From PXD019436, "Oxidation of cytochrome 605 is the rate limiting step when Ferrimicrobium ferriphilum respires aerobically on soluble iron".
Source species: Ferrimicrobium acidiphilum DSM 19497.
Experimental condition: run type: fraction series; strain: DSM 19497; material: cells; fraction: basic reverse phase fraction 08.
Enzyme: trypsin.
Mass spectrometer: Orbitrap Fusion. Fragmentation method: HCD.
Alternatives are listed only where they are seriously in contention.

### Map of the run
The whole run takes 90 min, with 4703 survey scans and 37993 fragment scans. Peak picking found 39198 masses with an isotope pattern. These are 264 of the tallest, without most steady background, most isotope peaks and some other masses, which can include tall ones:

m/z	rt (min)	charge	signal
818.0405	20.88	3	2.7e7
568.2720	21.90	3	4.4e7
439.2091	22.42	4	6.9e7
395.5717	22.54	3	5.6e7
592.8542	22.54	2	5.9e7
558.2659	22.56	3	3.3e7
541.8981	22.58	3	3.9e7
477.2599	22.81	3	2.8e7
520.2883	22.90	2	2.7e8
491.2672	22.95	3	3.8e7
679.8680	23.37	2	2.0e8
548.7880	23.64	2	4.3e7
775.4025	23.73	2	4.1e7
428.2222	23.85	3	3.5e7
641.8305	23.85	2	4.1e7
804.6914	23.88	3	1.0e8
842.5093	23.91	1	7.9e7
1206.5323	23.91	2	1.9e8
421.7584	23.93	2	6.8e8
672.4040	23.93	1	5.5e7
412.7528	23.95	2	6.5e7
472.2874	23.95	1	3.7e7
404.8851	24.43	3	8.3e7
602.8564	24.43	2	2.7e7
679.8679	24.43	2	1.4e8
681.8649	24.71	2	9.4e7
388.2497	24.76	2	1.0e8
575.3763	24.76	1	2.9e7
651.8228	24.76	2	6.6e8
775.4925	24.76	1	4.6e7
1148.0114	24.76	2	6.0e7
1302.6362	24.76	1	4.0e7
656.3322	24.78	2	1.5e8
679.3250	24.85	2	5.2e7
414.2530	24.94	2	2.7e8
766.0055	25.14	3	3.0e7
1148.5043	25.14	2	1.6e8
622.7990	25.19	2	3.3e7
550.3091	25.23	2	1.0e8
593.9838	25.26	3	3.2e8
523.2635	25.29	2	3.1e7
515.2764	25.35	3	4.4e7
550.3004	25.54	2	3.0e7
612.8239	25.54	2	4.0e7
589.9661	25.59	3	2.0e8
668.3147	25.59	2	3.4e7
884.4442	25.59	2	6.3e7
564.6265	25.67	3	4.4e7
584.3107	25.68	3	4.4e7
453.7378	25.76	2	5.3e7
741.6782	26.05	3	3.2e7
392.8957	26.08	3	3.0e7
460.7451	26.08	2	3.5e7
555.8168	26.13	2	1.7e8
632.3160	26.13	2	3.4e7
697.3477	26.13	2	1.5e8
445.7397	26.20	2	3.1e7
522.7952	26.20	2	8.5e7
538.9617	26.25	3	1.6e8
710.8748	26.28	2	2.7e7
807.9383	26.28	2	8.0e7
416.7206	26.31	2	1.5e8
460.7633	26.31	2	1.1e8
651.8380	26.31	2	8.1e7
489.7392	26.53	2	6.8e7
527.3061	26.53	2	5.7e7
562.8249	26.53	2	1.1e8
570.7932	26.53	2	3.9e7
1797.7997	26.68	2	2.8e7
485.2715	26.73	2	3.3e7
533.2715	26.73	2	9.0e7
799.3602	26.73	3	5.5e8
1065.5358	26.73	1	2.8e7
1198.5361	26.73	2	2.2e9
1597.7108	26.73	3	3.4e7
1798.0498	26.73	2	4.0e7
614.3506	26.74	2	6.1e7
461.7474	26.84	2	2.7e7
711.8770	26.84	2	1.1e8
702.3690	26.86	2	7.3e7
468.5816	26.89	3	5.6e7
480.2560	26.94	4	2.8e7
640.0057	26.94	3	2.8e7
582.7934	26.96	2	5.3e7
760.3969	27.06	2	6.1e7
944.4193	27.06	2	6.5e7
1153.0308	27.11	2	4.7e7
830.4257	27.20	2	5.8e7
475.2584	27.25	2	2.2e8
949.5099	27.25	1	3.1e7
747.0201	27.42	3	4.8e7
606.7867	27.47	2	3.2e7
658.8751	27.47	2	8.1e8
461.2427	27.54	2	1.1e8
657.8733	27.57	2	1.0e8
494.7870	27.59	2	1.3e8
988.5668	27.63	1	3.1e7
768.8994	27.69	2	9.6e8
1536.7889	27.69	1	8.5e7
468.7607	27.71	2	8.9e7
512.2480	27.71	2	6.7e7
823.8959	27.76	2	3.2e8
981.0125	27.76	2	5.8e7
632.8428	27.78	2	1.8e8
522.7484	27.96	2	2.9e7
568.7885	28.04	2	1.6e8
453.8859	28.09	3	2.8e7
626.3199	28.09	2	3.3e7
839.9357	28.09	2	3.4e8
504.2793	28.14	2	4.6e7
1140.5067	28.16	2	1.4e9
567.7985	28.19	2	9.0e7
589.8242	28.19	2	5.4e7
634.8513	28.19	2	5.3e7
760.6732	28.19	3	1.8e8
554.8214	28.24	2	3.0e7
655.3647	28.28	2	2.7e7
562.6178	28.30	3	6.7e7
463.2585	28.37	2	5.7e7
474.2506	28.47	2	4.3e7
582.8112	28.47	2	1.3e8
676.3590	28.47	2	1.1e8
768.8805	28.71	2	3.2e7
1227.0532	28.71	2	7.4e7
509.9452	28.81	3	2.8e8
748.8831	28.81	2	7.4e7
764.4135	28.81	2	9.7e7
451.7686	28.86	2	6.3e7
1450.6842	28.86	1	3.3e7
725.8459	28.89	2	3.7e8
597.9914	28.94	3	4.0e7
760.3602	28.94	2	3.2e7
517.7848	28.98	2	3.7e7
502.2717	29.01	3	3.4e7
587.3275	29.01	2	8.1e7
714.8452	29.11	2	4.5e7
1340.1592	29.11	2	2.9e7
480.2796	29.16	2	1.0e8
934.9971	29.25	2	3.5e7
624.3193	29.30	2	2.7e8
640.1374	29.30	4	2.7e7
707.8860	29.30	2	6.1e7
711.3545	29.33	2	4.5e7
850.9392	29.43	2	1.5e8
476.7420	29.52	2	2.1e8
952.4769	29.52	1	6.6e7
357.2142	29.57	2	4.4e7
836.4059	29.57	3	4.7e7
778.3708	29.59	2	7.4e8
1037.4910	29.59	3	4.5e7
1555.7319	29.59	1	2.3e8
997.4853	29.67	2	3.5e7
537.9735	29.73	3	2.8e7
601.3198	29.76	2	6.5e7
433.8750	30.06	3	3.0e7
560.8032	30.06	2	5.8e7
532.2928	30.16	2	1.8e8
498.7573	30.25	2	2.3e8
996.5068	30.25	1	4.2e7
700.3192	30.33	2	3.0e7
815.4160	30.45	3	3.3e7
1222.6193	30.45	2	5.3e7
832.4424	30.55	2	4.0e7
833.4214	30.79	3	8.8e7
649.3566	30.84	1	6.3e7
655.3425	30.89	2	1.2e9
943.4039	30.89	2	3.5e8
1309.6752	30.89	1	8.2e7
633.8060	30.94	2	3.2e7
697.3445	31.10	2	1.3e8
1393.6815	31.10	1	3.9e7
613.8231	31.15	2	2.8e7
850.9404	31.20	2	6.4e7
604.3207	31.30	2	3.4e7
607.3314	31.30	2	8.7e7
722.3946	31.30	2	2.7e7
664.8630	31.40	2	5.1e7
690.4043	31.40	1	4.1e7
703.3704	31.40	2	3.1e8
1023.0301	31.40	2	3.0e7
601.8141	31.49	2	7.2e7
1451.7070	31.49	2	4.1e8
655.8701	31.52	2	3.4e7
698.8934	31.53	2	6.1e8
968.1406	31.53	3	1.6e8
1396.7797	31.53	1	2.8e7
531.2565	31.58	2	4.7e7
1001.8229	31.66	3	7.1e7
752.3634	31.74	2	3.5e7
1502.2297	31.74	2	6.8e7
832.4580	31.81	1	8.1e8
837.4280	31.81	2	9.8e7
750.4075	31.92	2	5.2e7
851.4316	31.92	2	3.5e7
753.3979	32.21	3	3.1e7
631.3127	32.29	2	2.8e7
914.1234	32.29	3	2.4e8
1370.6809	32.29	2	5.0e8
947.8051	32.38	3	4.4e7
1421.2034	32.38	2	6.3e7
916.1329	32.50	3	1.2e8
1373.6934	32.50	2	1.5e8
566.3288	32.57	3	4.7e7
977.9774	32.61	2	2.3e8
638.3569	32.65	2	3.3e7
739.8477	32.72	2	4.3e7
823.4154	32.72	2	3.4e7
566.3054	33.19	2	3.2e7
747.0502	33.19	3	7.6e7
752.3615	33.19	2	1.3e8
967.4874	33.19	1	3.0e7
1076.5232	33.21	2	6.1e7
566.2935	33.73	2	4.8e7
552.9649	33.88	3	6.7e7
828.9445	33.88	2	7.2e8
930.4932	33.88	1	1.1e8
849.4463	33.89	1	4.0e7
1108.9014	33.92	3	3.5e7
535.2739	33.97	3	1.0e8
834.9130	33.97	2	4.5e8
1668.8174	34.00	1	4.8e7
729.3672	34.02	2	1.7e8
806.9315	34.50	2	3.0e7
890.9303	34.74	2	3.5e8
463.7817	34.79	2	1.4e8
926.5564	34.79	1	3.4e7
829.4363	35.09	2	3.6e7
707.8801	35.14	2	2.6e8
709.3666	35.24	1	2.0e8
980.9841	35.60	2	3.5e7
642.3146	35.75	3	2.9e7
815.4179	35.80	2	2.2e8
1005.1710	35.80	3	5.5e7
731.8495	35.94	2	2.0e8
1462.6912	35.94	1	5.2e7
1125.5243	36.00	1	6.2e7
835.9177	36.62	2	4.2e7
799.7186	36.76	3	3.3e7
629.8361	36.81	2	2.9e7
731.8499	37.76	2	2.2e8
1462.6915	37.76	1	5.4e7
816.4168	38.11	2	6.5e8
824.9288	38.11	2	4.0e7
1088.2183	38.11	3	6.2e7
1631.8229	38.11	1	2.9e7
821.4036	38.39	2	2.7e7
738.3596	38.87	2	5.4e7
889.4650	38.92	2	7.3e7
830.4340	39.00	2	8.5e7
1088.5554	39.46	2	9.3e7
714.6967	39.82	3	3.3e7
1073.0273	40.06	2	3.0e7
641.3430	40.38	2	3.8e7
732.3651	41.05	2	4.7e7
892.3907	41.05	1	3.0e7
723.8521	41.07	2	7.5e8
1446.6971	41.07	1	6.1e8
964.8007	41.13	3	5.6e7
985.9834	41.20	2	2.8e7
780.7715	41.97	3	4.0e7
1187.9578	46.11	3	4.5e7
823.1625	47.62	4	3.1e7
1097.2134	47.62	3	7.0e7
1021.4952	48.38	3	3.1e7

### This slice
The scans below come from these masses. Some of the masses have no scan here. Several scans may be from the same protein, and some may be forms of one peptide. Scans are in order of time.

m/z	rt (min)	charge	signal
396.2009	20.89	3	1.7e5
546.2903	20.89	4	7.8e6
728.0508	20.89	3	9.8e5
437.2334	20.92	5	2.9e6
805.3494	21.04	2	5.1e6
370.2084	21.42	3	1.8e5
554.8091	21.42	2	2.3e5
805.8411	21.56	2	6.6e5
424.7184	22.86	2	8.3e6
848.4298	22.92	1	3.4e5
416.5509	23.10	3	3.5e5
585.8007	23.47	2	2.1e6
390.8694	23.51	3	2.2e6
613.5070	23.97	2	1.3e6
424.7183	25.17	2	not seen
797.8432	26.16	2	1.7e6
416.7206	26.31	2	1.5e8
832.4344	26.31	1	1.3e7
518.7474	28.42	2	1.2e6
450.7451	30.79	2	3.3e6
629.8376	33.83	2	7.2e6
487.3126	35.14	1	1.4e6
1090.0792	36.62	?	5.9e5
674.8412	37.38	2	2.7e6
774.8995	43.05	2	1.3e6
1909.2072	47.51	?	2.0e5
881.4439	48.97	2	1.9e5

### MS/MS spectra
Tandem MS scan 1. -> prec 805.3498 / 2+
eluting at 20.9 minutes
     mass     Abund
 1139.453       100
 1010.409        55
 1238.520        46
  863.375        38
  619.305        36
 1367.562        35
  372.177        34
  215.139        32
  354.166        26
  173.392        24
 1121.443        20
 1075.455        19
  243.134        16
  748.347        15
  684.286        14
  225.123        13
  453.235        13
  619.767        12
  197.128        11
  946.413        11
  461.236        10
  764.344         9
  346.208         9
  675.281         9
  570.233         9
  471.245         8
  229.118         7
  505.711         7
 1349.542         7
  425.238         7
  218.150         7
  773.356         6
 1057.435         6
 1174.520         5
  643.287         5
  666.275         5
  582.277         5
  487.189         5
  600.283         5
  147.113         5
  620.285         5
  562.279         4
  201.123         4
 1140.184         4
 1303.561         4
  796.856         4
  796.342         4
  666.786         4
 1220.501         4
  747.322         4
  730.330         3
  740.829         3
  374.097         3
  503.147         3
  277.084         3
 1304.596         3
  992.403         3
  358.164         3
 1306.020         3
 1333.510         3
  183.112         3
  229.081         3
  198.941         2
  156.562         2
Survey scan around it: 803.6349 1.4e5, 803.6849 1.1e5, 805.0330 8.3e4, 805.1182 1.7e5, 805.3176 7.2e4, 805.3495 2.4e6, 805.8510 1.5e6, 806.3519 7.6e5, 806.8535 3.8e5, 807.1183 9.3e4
Best match: EIEVEM(+15.99)DEGTDQAK
Confidence: almost certain, 99%
Peak assignments:
147.11 y1
201.12 y2-NH3
215.14 a2
218.15 y2
225.12 b2-H2O
229.12 int(EV)
243.13 b2
277.08 int(EM(+15.99))
346.21 y3
354.17 b3-H2O
358.16 int(EVE)
372.18 b3
453.24 b4-H2O
461.24 y4
471.25 b4
505.71 y9++
562.28 y5
570.23 y10++
582.28 b5-H2O
600.28 b5
619.31 y6
619.77 y11++
675.28 y12-H2O++
684.29 y12++
730.33 y7-H2O
740.83 y13++
747.32 b6
748.35 y7
796.34 parent-H2O++
863.38 y8
946.41 y9-CH4SO
992.40 y9-H2O
1010.41 y9
1075.46 y10-CH4SO
1121.44 y10-H2O
1139.45 y10
1174.52 y11-CH4SO
1220.50 y11-H2O
1238.52 y11
1303.56 y12-CH4SO
1349.54 y12-H2O
1367.56 y12

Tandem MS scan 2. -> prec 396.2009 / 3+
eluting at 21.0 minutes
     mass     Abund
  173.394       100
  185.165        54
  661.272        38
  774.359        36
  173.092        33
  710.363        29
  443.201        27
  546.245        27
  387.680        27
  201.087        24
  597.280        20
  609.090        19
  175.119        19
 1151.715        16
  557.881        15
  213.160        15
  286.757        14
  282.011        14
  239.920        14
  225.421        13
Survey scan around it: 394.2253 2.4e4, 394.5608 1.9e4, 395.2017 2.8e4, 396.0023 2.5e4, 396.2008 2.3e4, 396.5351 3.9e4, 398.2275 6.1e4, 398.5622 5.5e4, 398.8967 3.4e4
Best match: IVAELDSM(+15.99)HR
Confidence: almost certain, 99%
Peak assignments:
173.09 int(AE-CO)
175.12 y1
185.17 a2
201.09 int(AE)
213.16 b2
387.68 y6++
443.20 y7-H2O++
546.25 y4
661.27 y5
710.36 y6-CH4SO
774.36 y6

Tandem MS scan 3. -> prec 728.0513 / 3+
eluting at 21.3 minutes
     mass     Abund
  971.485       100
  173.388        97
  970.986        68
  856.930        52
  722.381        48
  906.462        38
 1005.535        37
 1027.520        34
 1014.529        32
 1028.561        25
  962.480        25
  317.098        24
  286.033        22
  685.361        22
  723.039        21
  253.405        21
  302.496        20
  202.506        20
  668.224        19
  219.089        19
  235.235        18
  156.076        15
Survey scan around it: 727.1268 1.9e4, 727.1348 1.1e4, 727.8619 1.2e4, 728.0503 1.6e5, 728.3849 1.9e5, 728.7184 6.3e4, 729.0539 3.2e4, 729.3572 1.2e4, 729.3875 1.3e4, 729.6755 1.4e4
Best match: KIEVTGGEHLHVRPVSEGTH
Confidence: highly likely, 90%
Peak assignments:
156.08 y1
722.38 parent-NH3+++
856.93 y16++
906.46 y17++
962.48 y18-NH3++
970.99 y18++
971.49 y18++ isotope
1005.54 b19-NH3++
1027.52 y19++

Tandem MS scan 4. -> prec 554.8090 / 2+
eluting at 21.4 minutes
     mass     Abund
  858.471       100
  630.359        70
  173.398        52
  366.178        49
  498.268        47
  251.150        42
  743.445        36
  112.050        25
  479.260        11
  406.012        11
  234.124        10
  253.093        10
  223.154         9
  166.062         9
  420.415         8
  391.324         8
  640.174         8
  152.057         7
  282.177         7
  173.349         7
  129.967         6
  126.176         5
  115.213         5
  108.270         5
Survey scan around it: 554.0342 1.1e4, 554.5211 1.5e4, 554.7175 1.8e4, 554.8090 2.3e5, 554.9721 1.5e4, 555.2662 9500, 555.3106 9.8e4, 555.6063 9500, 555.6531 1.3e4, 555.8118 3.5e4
Best match: LHDIPTTVGR
Confidence: highly likely, 90%
Peak assignments:
223.15 a2
251.15 b2
253.09 int(HD)
366.18 b3
479.26 b4
498.27 y9++
630.36 y6
743.45 y7
858.47 y8

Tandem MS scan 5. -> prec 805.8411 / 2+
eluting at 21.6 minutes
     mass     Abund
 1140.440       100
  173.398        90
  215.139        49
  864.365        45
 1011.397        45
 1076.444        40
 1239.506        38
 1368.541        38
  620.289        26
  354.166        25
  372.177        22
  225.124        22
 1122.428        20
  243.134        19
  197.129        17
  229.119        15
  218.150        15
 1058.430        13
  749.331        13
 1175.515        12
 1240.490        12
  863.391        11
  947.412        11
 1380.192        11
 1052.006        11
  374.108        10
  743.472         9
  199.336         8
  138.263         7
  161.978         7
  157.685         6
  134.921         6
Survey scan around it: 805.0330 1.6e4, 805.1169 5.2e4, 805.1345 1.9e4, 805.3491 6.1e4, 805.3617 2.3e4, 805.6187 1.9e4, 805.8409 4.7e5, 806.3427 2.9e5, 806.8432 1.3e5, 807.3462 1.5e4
Compared with scan 1, this peptide measures about 0.98 Da heavier. Recurring here: scan 1's b2, b3 and y2. Moved by the same mass: scan 1's y6 to 620.29, y7 to 749.33, y8 to 864.37, y9 to 1011.40, y10 to 1140.44.
Best match: EIEVEM(+15.99)DEGTDQ(+0.98)AK
Confidence: highly likely, 95%
Peak assignments:
215.14 a2
218.15 y2
225.12 b2-H2O
229.12 int(EV)
243.13 b2
354.17 b3-H2O
372.18 b3
620.29 y6
749.33 y7
864.37 y8
1011.40 y9
1076.44 y10-CH4SO
1122.43 y10-H2O
1140.44 y10
1239.51 y11
1368.54 y12

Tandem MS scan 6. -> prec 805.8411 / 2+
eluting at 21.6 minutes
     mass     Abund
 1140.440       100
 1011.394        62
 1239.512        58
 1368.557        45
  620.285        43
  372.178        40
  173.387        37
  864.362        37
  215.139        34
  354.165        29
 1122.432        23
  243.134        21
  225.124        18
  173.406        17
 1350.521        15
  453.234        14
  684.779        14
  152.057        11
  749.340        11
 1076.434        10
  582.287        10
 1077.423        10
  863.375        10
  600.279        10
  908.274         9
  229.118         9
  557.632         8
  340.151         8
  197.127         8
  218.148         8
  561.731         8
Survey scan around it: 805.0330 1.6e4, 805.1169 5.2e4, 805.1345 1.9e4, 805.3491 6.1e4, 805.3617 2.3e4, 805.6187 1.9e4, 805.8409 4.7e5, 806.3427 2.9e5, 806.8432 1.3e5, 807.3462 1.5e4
The same precursor as scan 5 and at about the same time. Shared peaks include scan 5's y2, y6, y7, y8, y9, y10, y11 and y12.
Best match: EIEVEM(+15.99)DEGTDQ(+0.98)AK
Confidence: highly likely, 90%
Peak assignments:
215.14 a2
218.15 y2
225.12 b2-H2O
229.12 int(EV)
243.13 b2
354.17 b3-H2O
372.18 b3
453.23 b4-H2O
582.29 b5-H2O
600.28 b5
620.29 y6
684.78 y12++
749.34 y7
864.36 y8
1011.39 y9
1076.43 y10-CH4SO
1122.43 y10-H2O
1140.44 y10
1239.51 y11
1350.52 y12-H2O
1368.56 y12

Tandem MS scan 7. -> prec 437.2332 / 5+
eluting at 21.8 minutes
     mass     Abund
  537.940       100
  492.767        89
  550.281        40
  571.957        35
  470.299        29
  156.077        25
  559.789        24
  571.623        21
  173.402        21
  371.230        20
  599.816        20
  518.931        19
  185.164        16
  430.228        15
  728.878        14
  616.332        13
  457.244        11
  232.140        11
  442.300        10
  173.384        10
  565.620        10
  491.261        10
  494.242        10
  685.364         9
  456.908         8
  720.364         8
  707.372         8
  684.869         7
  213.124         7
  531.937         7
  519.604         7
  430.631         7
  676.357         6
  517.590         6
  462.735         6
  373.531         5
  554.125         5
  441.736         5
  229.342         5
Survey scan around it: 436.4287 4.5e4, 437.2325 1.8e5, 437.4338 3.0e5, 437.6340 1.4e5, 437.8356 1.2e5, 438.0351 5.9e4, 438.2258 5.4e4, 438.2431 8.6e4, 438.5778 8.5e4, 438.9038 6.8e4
Best match: KIEVTGGEHLHVRPVSEGTH
Confidence: almost certain, 99%
Peak assignments:
156.08 y1
371.23 b3
373.53 y10+++
456.91 y12+++
457.24 y12+++ isotope
470.30 b4
491.26 y9++
518.93 y14+++
537.94 y15+++
559.79 y10++
571.62 y16+++
571.96 y16+++ isotope
616.33 y11++
676.36 b19+++
684.87 y12++
685.36 y19+++

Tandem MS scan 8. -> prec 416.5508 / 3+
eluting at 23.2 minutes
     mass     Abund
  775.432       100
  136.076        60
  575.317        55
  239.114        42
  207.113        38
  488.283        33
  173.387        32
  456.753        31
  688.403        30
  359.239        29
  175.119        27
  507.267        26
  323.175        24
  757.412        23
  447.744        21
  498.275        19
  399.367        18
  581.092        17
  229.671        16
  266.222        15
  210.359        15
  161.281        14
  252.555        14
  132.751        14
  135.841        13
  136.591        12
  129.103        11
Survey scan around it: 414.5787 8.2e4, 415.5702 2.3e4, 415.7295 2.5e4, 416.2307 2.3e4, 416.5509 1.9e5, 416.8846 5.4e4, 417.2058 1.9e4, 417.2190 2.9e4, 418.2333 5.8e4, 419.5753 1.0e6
Best match: AYTHSLSEALR
Confidence: almost certain, 99%
Peak assignments:
136.08 immonium Y
175.12 y1
207.11 a2
239.11 int(TH)
359.24 y3
447.74 y8-H2O++
456.75 y8++
488.28 y4
498.28 y9-H2O++
507.27 y9++
575.32 y5
688.40 y6
757.41 y7-H2O
775.43 y7

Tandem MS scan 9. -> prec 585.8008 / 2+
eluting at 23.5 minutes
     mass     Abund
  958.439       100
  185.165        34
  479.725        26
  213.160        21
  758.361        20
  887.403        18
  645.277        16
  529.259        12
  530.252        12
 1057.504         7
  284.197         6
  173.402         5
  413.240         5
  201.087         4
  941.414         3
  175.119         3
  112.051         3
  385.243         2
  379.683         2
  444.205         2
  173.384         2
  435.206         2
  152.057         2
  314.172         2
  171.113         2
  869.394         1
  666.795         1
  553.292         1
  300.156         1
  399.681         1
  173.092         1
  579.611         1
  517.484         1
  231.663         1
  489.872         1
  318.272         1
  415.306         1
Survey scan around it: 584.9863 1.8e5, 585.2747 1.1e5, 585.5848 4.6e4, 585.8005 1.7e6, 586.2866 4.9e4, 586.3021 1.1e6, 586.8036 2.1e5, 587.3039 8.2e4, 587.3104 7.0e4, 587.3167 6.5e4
Relative to scan 2, the neutral mass is about 15.99 Da lighter. The peaks in common include that scan's b2 and y1. Moved by the same mass, divided by the ion's charge: scan 2's y4 to 530.25, y5 to 645.28, y6 to 758.36, y6++ to 379.68.
Best match: IVAELDSMHR
Confidence: almost certain, 99%
Peak assignments:
171.11 int(VA)
173.09 int(AE-CO)
175.12 y1
185.17 a2
201.09 int(AE)
213.16 b2
284.20 b3
300.16 int(VAE)
314.17 int(AEL)
379.68 y6++
385.24 a4
413.24 b4
444.21 y7++
479.73 y8++
529.26 y9++
530.25 y4
645.28 y5
758.36 y6
869.39 y7-H2O
887.40 y7
941.41 y8-NH3
958.44 y8
1057.50 y9

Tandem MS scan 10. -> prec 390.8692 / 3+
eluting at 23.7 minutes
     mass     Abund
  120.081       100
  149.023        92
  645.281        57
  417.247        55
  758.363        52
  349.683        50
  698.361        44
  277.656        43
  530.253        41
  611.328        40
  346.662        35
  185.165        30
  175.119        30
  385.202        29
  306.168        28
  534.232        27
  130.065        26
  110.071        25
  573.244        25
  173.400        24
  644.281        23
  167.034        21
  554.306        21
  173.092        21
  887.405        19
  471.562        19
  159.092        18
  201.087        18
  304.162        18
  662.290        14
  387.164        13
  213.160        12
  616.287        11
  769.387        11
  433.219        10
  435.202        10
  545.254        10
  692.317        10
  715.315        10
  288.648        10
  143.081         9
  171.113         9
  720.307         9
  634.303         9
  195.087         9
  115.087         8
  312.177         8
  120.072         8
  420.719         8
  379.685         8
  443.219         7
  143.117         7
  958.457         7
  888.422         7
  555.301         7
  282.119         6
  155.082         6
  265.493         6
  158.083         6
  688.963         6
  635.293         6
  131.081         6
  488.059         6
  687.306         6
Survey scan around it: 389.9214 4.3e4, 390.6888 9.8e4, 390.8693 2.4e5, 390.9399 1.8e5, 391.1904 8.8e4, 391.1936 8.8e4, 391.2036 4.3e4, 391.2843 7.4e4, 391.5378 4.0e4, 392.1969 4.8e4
The same neutral mass as scan 9, in a different charge state and at about the same time. Recurring here: scan 9's b2, y1, y4, y5, y6, y6++ and y7.
Best match: IVAELDSMHR
Confidence: almost certain, 99%
Peak assignments:
110.07 immonium H
175.12 y1
185.17 a2
213.16 b2
312.18 y2
379.69 y6++
435.20 y7-H2O++
443.22 y3
530.25 y4
645.28 y5
758.36 y6
887.41 y7

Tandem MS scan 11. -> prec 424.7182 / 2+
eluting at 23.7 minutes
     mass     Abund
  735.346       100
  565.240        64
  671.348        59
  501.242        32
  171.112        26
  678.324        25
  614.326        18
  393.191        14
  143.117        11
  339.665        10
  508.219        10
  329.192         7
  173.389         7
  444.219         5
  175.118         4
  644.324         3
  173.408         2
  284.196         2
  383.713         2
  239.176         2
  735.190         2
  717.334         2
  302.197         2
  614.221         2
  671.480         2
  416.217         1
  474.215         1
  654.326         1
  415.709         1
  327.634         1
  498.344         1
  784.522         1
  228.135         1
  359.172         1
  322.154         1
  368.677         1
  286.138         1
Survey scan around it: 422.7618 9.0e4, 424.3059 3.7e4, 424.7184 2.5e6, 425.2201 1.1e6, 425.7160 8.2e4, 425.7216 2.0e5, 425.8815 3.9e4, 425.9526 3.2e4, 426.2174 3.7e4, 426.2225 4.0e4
Best match: IGLGDAM(+15.99)R
Confidence: almost certain, 99%
Peak assignments:
143.12 a2
171.11 b2
175.12 y1
228.14 int(GLG)
284.20 b3
286.14 int(LGD)
322.15 y2
329.19 y3-CH4SO
339.67 y6++
359.17 y7-H2O++
393.19 y3
415.71 parent-H2O++
444.22 y4-CH4SO
501.24 y5-CH4SO
508.22 y4
565.24 y5
614.33 y6-CH4SO
671.35 y7-CH4SO
678.32 y6
717.33 y7-H2O
735.35 y7

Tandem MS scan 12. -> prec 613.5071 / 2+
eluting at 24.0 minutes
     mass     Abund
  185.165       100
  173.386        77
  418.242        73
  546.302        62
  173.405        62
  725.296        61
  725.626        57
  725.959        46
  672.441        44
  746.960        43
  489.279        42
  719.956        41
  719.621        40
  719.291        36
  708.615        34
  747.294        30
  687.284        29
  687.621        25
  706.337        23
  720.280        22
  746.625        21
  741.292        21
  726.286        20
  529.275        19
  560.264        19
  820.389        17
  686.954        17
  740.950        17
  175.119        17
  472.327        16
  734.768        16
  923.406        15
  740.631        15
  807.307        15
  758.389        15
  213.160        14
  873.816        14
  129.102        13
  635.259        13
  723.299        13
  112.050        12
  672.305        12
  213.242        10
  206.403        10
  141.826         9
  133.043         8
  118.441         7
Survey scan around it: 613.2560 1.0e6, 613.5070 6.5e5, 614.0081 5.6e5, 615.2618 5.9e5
Best match: not identified

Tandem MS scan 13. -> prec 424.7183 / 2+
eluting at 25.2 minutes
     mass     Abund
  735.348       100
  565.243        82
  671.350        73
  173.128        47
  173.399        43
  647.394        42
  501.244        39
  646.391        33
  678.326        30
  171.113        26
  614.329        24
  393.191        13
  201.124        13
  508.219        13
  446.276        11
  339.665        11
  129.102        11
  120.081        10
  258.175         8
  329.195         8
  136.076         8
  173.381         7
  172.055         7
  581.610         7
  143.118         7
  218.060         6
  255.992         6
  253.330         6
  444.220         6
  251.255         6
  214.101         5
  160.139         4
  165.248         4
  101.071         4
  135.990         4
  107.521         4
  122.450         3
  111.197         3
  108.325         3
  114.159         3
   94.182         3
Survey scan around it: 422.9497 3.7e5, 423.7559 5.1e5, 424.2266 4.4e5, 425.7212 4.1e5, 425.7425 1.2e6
The same precursor as scan 11. The peaks in common include that scan's b2, y3, y4, y5, y6, y6++ and y7.
Best match: IGLGDAM(+15.99)R
Confidence: almost certain, 99%
Peak assignments:
143.12 a2
171.11 b2
329.20 y3-CH4SO
339.67 y6++
393.19 y3
444.22 y4-CH4SO
501.24 y5-CH4SO
508.22 y4
565.24 y5
614.33 y6-CH4SO
671.35 y7-CH4SO
678.33 y6
735.35 y7

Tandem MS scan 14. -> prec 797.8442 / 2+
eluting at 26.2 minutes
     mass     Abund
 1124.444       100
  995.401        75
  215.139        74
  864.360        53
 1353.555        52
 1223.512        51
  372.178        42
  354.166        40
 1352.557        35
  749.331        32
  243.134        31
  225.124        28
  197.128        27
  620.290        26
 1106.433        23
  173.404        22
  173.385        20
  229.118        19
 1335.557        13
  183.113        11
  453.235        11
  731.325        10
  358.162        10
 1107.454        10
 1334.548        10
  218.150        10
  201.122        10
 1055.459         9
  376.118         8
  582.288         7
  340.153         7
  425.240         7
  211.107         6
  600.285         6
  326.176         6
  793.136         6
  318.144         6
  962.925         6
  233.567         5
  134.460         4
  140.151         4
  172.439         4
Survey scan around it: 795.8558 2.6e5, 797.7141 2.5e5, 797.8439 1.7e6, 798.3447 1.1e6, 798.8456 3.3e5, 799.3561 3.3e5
Compared with scan 5, this peptide measures about 15.99 Da lighter. Recurring here: that scan's b2, b3, y2, y6, y7 and y8. Shifted by that mass: scan 5's y9 to 995.40, y10 to 1124.44, y11 to 1223.51, y12 to 1352.56.
Best match: EIEVEMDEGTDQ(+0.98)AK
Confidence: highly likely, 90%
Peak assignments:
201.12 y2-NH3
211.11 int(EV-H2O)
215.14 a2
218.15 y2
225.12 b2-H2O
229.12 int(EV)
243.13 b2
340.15 int(EVE-H2O)
354.17 b3-H2O
358.16 int(EVE)
372.18 b3
376.12 int(EMD)
453.24 b4-H2O
600.29 b5
620.29 y6
731.33 b6
749.33 y7
864.36 y8
995.40 y9
1106.43 y10-H2O
1124.44 y10
1223.51 y11
1334.55 y12-H2O
1335.56 y12-H2O isotope
1352.56 y12
1353.56 y12 isotope

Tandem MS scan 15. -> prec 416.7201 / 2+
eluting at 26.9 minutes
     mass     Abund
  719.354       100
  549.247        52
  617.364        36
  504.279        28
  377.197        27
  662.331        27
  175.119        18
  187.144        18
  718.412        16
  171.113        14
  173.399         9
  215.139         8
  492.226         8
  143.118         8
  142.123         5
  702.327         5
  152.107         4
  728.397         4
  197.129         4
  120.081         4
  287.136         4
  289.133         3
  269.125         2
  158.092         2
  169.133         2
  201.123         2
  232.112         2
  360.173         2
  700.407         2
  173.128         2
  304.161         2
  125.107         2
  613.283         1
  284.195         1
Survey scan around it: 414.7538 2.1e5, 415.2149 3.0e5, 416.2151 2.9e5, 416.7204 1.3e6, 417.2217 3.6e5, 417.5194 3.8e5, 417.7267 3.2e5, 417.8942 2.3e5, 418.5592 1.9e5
Compared with scan 11, this peptide measures about 16.00 Da lighter. The peaks in common include that scan's b2, b3 and y1. Moved by the same mass: that scan's y3 to 377.20, y4 to 492.23, y5 to 549.25, y6 to 662.33, y7 to 719.35.
Best match: IGLGDAMR
Confidence: almost certain, 99%
Peak assignments:
143.12 a2
158.09 y1-NH3
171.11 b2
175.12 y1
284.20 b3
289.13 y2-NH3
377.20 y3
492.23 y4
549.25 y5
662.33 y6
702.33 y7-NH3
719.35 y7

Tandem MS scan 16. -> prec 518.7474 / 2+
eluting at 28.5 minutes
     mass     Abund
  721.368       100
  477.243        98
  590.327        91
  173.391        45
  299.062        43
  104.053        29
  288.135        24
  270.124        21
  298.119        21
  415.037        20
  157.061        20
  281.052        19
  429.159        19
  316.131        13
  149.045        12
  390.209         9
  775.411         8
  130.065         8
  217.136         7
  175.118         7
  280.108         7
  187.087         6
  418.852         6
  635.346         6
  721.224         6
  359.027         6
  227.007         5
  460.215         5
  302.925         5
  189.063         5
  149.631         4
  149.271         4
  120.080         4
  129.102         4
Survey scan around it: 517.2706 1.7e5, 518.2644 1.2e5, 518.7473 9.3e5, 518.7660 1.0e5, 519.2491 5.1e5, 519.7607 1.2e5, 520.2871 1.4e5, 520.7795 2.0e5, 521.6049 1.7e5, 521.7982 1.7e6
Best match: EWMLSNTR
Confidence: almost certain, 99%
Peak assignments:
104.05 immonium M
175.12 y1
288.14 a2
298.12 b2-H2O
316.13 b2
390.21 y3
429.16 b3-H2O
460.22 y4-NH3
477.24 y4
590.33 y5
721.37 y6

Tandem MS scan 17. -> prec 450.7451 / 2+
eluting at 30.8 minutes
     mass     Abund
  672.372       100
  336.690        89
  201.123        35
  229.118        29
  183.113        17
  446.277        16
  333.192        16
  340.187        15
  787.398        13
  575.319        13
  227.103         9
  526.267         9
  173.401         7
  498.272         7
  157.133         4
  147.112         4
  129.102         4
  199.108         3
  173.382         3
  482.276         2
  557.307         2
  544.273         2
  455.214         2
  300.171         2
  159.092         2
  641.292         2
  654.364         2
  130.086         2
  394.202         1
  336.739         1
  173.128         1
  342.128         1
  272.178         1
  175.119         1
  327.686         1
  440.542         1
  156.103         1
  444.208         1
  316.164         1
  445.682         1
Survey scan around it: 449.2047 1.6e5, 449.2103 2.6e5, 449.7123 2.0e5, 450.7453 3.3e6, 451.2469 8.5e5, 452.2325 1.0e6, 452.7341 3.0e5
Best match: LDPELWK
Confidence: almost certain, 99%
Peak assignments:
129.10 y1-H2O
130.09 y1-NH3
147.11 y1
159.09 immonium W
199.11 int(PE-CO)
201.12 a2
227.10 int(PE)
229.12 b2
272.18 int(LW-CO)
300.17 int(LW)
316.16 y2-NH3
327.69 y5-H2O++
333.19 y2
336.69 y5++
340.19 int(PEL)
342.13 int(DPE)
394.20 y6++
446.28 y3
455.21 b4
526.27 int(PELW)
557.31 y4-H2O
575.32 y4
654.36 y5-H2O
672.37 y5
787.40 y6

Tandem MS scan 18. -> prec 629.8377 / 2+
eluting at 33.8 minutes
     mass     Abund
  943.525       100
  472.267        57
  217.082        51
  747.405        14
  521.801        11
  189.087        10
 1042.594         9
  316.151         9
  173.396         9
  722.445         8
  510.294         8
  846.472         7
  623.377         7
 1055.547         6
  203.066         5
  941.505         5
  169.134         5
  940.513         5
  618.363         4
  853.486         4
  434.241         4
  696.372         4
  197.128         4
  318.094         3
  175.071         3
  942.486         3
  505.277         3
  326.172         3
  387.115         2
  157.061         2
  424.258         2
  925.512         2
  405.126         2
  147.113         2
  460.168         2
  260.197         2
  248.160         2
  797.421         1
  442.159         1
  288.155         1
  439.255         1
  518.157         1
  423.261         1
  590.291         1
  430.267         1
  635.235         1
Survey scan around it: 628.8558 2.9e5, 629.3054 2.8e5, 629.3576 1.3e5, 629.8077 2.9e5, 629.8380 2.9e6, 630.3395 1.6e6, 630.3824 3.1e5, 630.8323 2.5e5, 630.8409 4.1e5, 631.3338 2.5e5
Best match: SEVPVELAWTK
Confidence: almost certain, 99%
Peak assignments:
147.11 y1
169.13 int(VP-CO)
189.09 a2
197.13 int(VP)
217.08 b2
248.16 y2
288.16 a3
316.15 b3
326.17 int(EVP)
434.24 y3
439.26 int(PVEL)
472.27 y8++
505.28 y4
521.80 y9++
618.36 y5
696.37 int(PVELAW)
747.41 y6
846.47 y7
925.51 y8-H2O
943.53 y8
1042.59 y9
Further peaks fit a co-eluting peptide: SDDSMVISYLK (2+, m/z 629.31): b2 203.07, y2 260.20, b3 318.09, b4 405.13, y3 423.26, y4 510.29, y5 623.38, b6 635.24, y6 722.45, y7 853.49, y8 940.51, y9 1055.55

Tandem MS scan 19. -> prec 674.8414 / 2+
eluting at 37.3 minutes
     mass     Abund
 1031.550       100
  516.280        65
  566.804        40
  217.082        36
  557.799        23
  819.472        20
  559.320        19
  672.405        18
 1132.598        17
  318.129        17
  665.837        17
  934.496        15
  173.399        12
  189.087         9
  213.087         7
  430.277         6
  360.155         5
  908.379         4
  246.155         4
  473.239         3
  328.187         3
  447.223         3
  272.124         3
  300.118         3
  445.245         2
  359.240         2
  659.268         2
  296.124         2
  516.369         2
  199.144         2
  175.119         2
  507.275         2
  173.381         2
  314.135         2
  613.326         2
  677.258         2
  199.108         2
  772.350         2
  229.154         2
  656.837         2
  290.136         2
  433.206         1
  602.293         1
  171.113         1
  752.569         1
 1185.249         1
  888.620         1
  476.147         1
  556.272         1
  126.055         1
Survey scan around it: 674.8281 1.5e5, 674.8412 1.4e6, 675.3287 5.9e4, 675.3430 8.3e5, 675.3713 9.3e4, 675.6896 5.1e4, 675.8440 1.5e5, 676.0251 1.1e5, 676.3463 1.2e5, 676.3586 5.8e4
Best match: SETPDFIEALAR
Confidence: almost certain, 99%
Peak assignments:
171.11 int(TP-CO)
175.12 y1
189.09 a2
199.11 int(TP)
213.09 int(PD)
217.08 b2
246.16 y2
290.14 a3
296.12 int(TPD-H2O)
300.12 b3-H2O
314.14 int(TPD)
318.13 b3
359.24 y3
360.16 int(PDF)
430.28 y4
473.24 int(PDFI)
507.28 y9-H2O++
516.28 y9++
557.80 y10-H2O++
559.32 y5
566.80 y10++
659.27 b6-H2O
665.84 parent-H2O++
672.41 y6
772.35 b7-H2O
819.47 y7
934.50 y8
1031.55 y9
1132.60 y10

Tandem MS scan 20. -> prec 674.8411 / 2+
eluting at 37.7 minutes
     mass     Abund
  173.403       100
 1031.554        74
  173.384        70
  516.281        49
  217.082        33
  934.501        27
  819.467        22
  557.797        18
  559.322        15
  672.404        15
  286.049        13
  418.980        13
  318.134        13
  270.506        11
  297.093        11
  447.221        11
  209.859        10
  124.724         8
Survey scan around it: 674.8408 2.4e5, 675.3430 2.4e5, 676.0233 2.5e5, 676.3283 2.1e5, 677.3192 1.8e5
The same precursor as scan 19 and at about the same time. Shared peaks include scan 19's b2, b3, y5, y6, y7, y8, y9 and y9++.
Best match: SETPDFIEALAR
Confidence: almost certain, 99%
Peak assignments:
217.08 b2
318.13 b3
516.28 y9++
557.80 y10-H2O++
559.32 y5
672.40 y6
819.47 y7
934.50 y8
1031.55 y9

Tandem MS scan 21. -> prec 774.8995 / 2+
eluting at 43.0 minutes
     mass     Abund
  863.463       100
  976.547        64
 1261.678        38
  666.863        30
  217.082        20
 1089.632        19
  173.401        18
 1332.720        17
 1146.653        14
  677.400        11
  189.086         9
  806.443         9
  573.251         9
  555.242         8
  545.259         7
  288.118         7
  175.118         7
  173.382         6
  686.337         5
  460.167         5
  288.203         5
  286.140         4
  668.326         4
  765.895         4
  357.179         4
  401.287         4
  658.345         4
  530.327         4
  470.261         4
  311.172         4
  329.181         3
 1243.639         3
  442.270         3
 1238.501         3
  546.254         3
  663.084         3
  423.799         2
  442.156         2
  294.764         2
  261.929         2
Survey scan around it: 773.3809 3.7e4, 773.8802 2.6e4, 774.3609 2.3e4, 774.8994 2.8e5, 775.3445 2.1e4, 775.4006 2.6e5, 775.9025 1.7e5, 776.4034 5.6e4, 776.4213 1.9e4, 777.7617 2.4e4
Best match: SEAN(+0.98)GLLGEFELIR
Confidence: almost certain, 99%
Peak assignments:
175.12 y1
189.09 a2
217.08 b2
286.14 int(N(+0.98)GL)
288.12 b3
288.20 y2
357.18 int(AN(+0.98)GL)
401.29 y3
442.16 b5-H2O
460.17 b5
530.33 y4
545.26 a6
555.24 b6-H2O
573.25 b6
658.35 y12-NH3++
666.86 y12++
668.33 b7-H2O
677.40 y5
686.34 b7
765.90 parent-H2O++
806.44 y6
863.46 y7
976.55 y8
1089.63 y9
1146.65 y10
1261.68 y11
1332.72 y12

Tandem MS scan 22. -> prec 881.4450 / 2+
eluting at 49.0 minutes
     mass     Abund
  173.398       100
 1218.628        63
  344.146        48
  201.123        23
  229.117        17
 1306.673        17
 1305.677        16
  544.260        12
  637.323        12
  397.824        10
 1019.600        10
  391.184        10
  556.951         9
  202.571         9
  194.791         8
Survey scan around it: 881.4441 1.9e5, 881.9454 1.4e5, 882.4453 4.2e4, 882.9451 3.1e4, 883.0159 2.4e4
Best match: DLDLSPLEEIFVDEK
Confidence: highly likely, 90%
Peak assignments:
201.12 a2
229.12 b2
344.15 b3
391.18 y3
544.26 b5
637.32 y5
1218.63 y10
1305.68 y11
1306.67 y11 isotope

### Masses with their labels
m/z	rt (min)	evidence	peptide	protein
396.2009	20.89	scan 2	IVAELDSM(+15.99)HR	rnd
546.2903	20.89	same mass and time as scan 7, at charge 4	KIEVTGGEHLHVRPVSEGTH	rnd
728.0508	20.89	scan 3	KIEVTGGEHLHVRPVSEGTH	rnd
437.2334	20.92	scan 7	KIEVTGGEHLHVRPVSEGTH	rnd
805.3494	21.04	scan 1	EIEVEM(+15.99)DEGTDQAK	ATP-binding protein (A0A0D8FTV0)
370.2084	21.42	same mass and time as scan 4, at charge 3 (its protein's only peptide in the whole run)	LHDIPTTVGR	pyrF (rests on one peptide)
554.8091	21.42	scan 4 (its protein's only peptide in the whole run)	LHDIPTTVGR	pyrF (rests on one peptide)
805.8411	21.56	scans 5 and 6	EIEVEM(+15.99)DEGTDQ(+0.98)AK	ATP-binding protein (A0A0D8FTV0)
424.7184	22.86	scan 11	IGLGDAM(+15.99)R	ATP-binding protein (A0A0D8FTV0)
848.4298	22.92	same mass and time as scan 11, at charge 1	IGLGDAM(+15.99)R	ATP-binding protein (A0A0D8FTV0)
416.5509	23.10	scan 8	AYTHSLSEALR	dadA
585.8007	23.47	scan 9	IVAELDSMHR	rnd
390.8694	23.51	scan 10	IVAELDSMHR	rnd
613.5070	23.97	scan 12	unlabelled	-
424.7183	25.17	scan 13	IGLGDAM(+15.99)R	ATP-binding protein (A0A0D8FTV0)
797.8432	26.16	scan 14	EIEVEMDEGTDQ(+0.98)AK	ATP-binding protein (A0A0D8FTV0)
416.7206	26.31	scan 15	IGLGDAMR	ATP-binding protein (A0A0D8FTV0)
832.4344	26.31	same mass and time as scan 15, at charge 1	IGLGDAMR	ATP-binding protein (A0A0D8FTV0)
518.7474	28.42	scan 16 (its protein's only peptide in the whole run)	EWMLSNTR	fliP (rests on one peptide)
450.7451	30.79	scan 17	LDPELWK	dadA
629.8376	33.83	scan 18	SEVPVELAWTK	rnd
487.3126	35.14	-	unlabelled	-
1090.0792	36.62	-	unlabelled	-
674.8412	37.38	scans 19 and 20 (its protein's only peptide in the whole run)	SETPDFIEALAR	pcaR (rests on one peptide)
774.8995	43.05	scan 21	SEAN(+0.98)GLLGEFELIR	dadA
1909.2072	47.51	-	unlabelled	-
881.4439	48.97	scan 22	DLDLSPLEEIFVDEK	rnd

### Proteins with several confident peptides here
- Scans 1, 5, 6, 11, 13, 14 and 15: 2 peptides of ATP-binding protein (FEAC_18530, A0A0D8FTV0). These scans cover residues 5-26 of its 77 residues.
- Scans 2, 3, 7, 9, 10, 18 and 22: 4 peptides of Ribonuclease D (rnd, A0A0D8FRB8). These scans cover residues 99-113, 204-213, 230-240 and 407-426 of its 426 residues.
- Scans 8, 17 and 21: 3 peptides of D-amino acid dehydrogenase small subunit (dadA, A0A0D8FRL8). These scans cover residues 82-88, 144-157 and 200-210 of its 431 residues.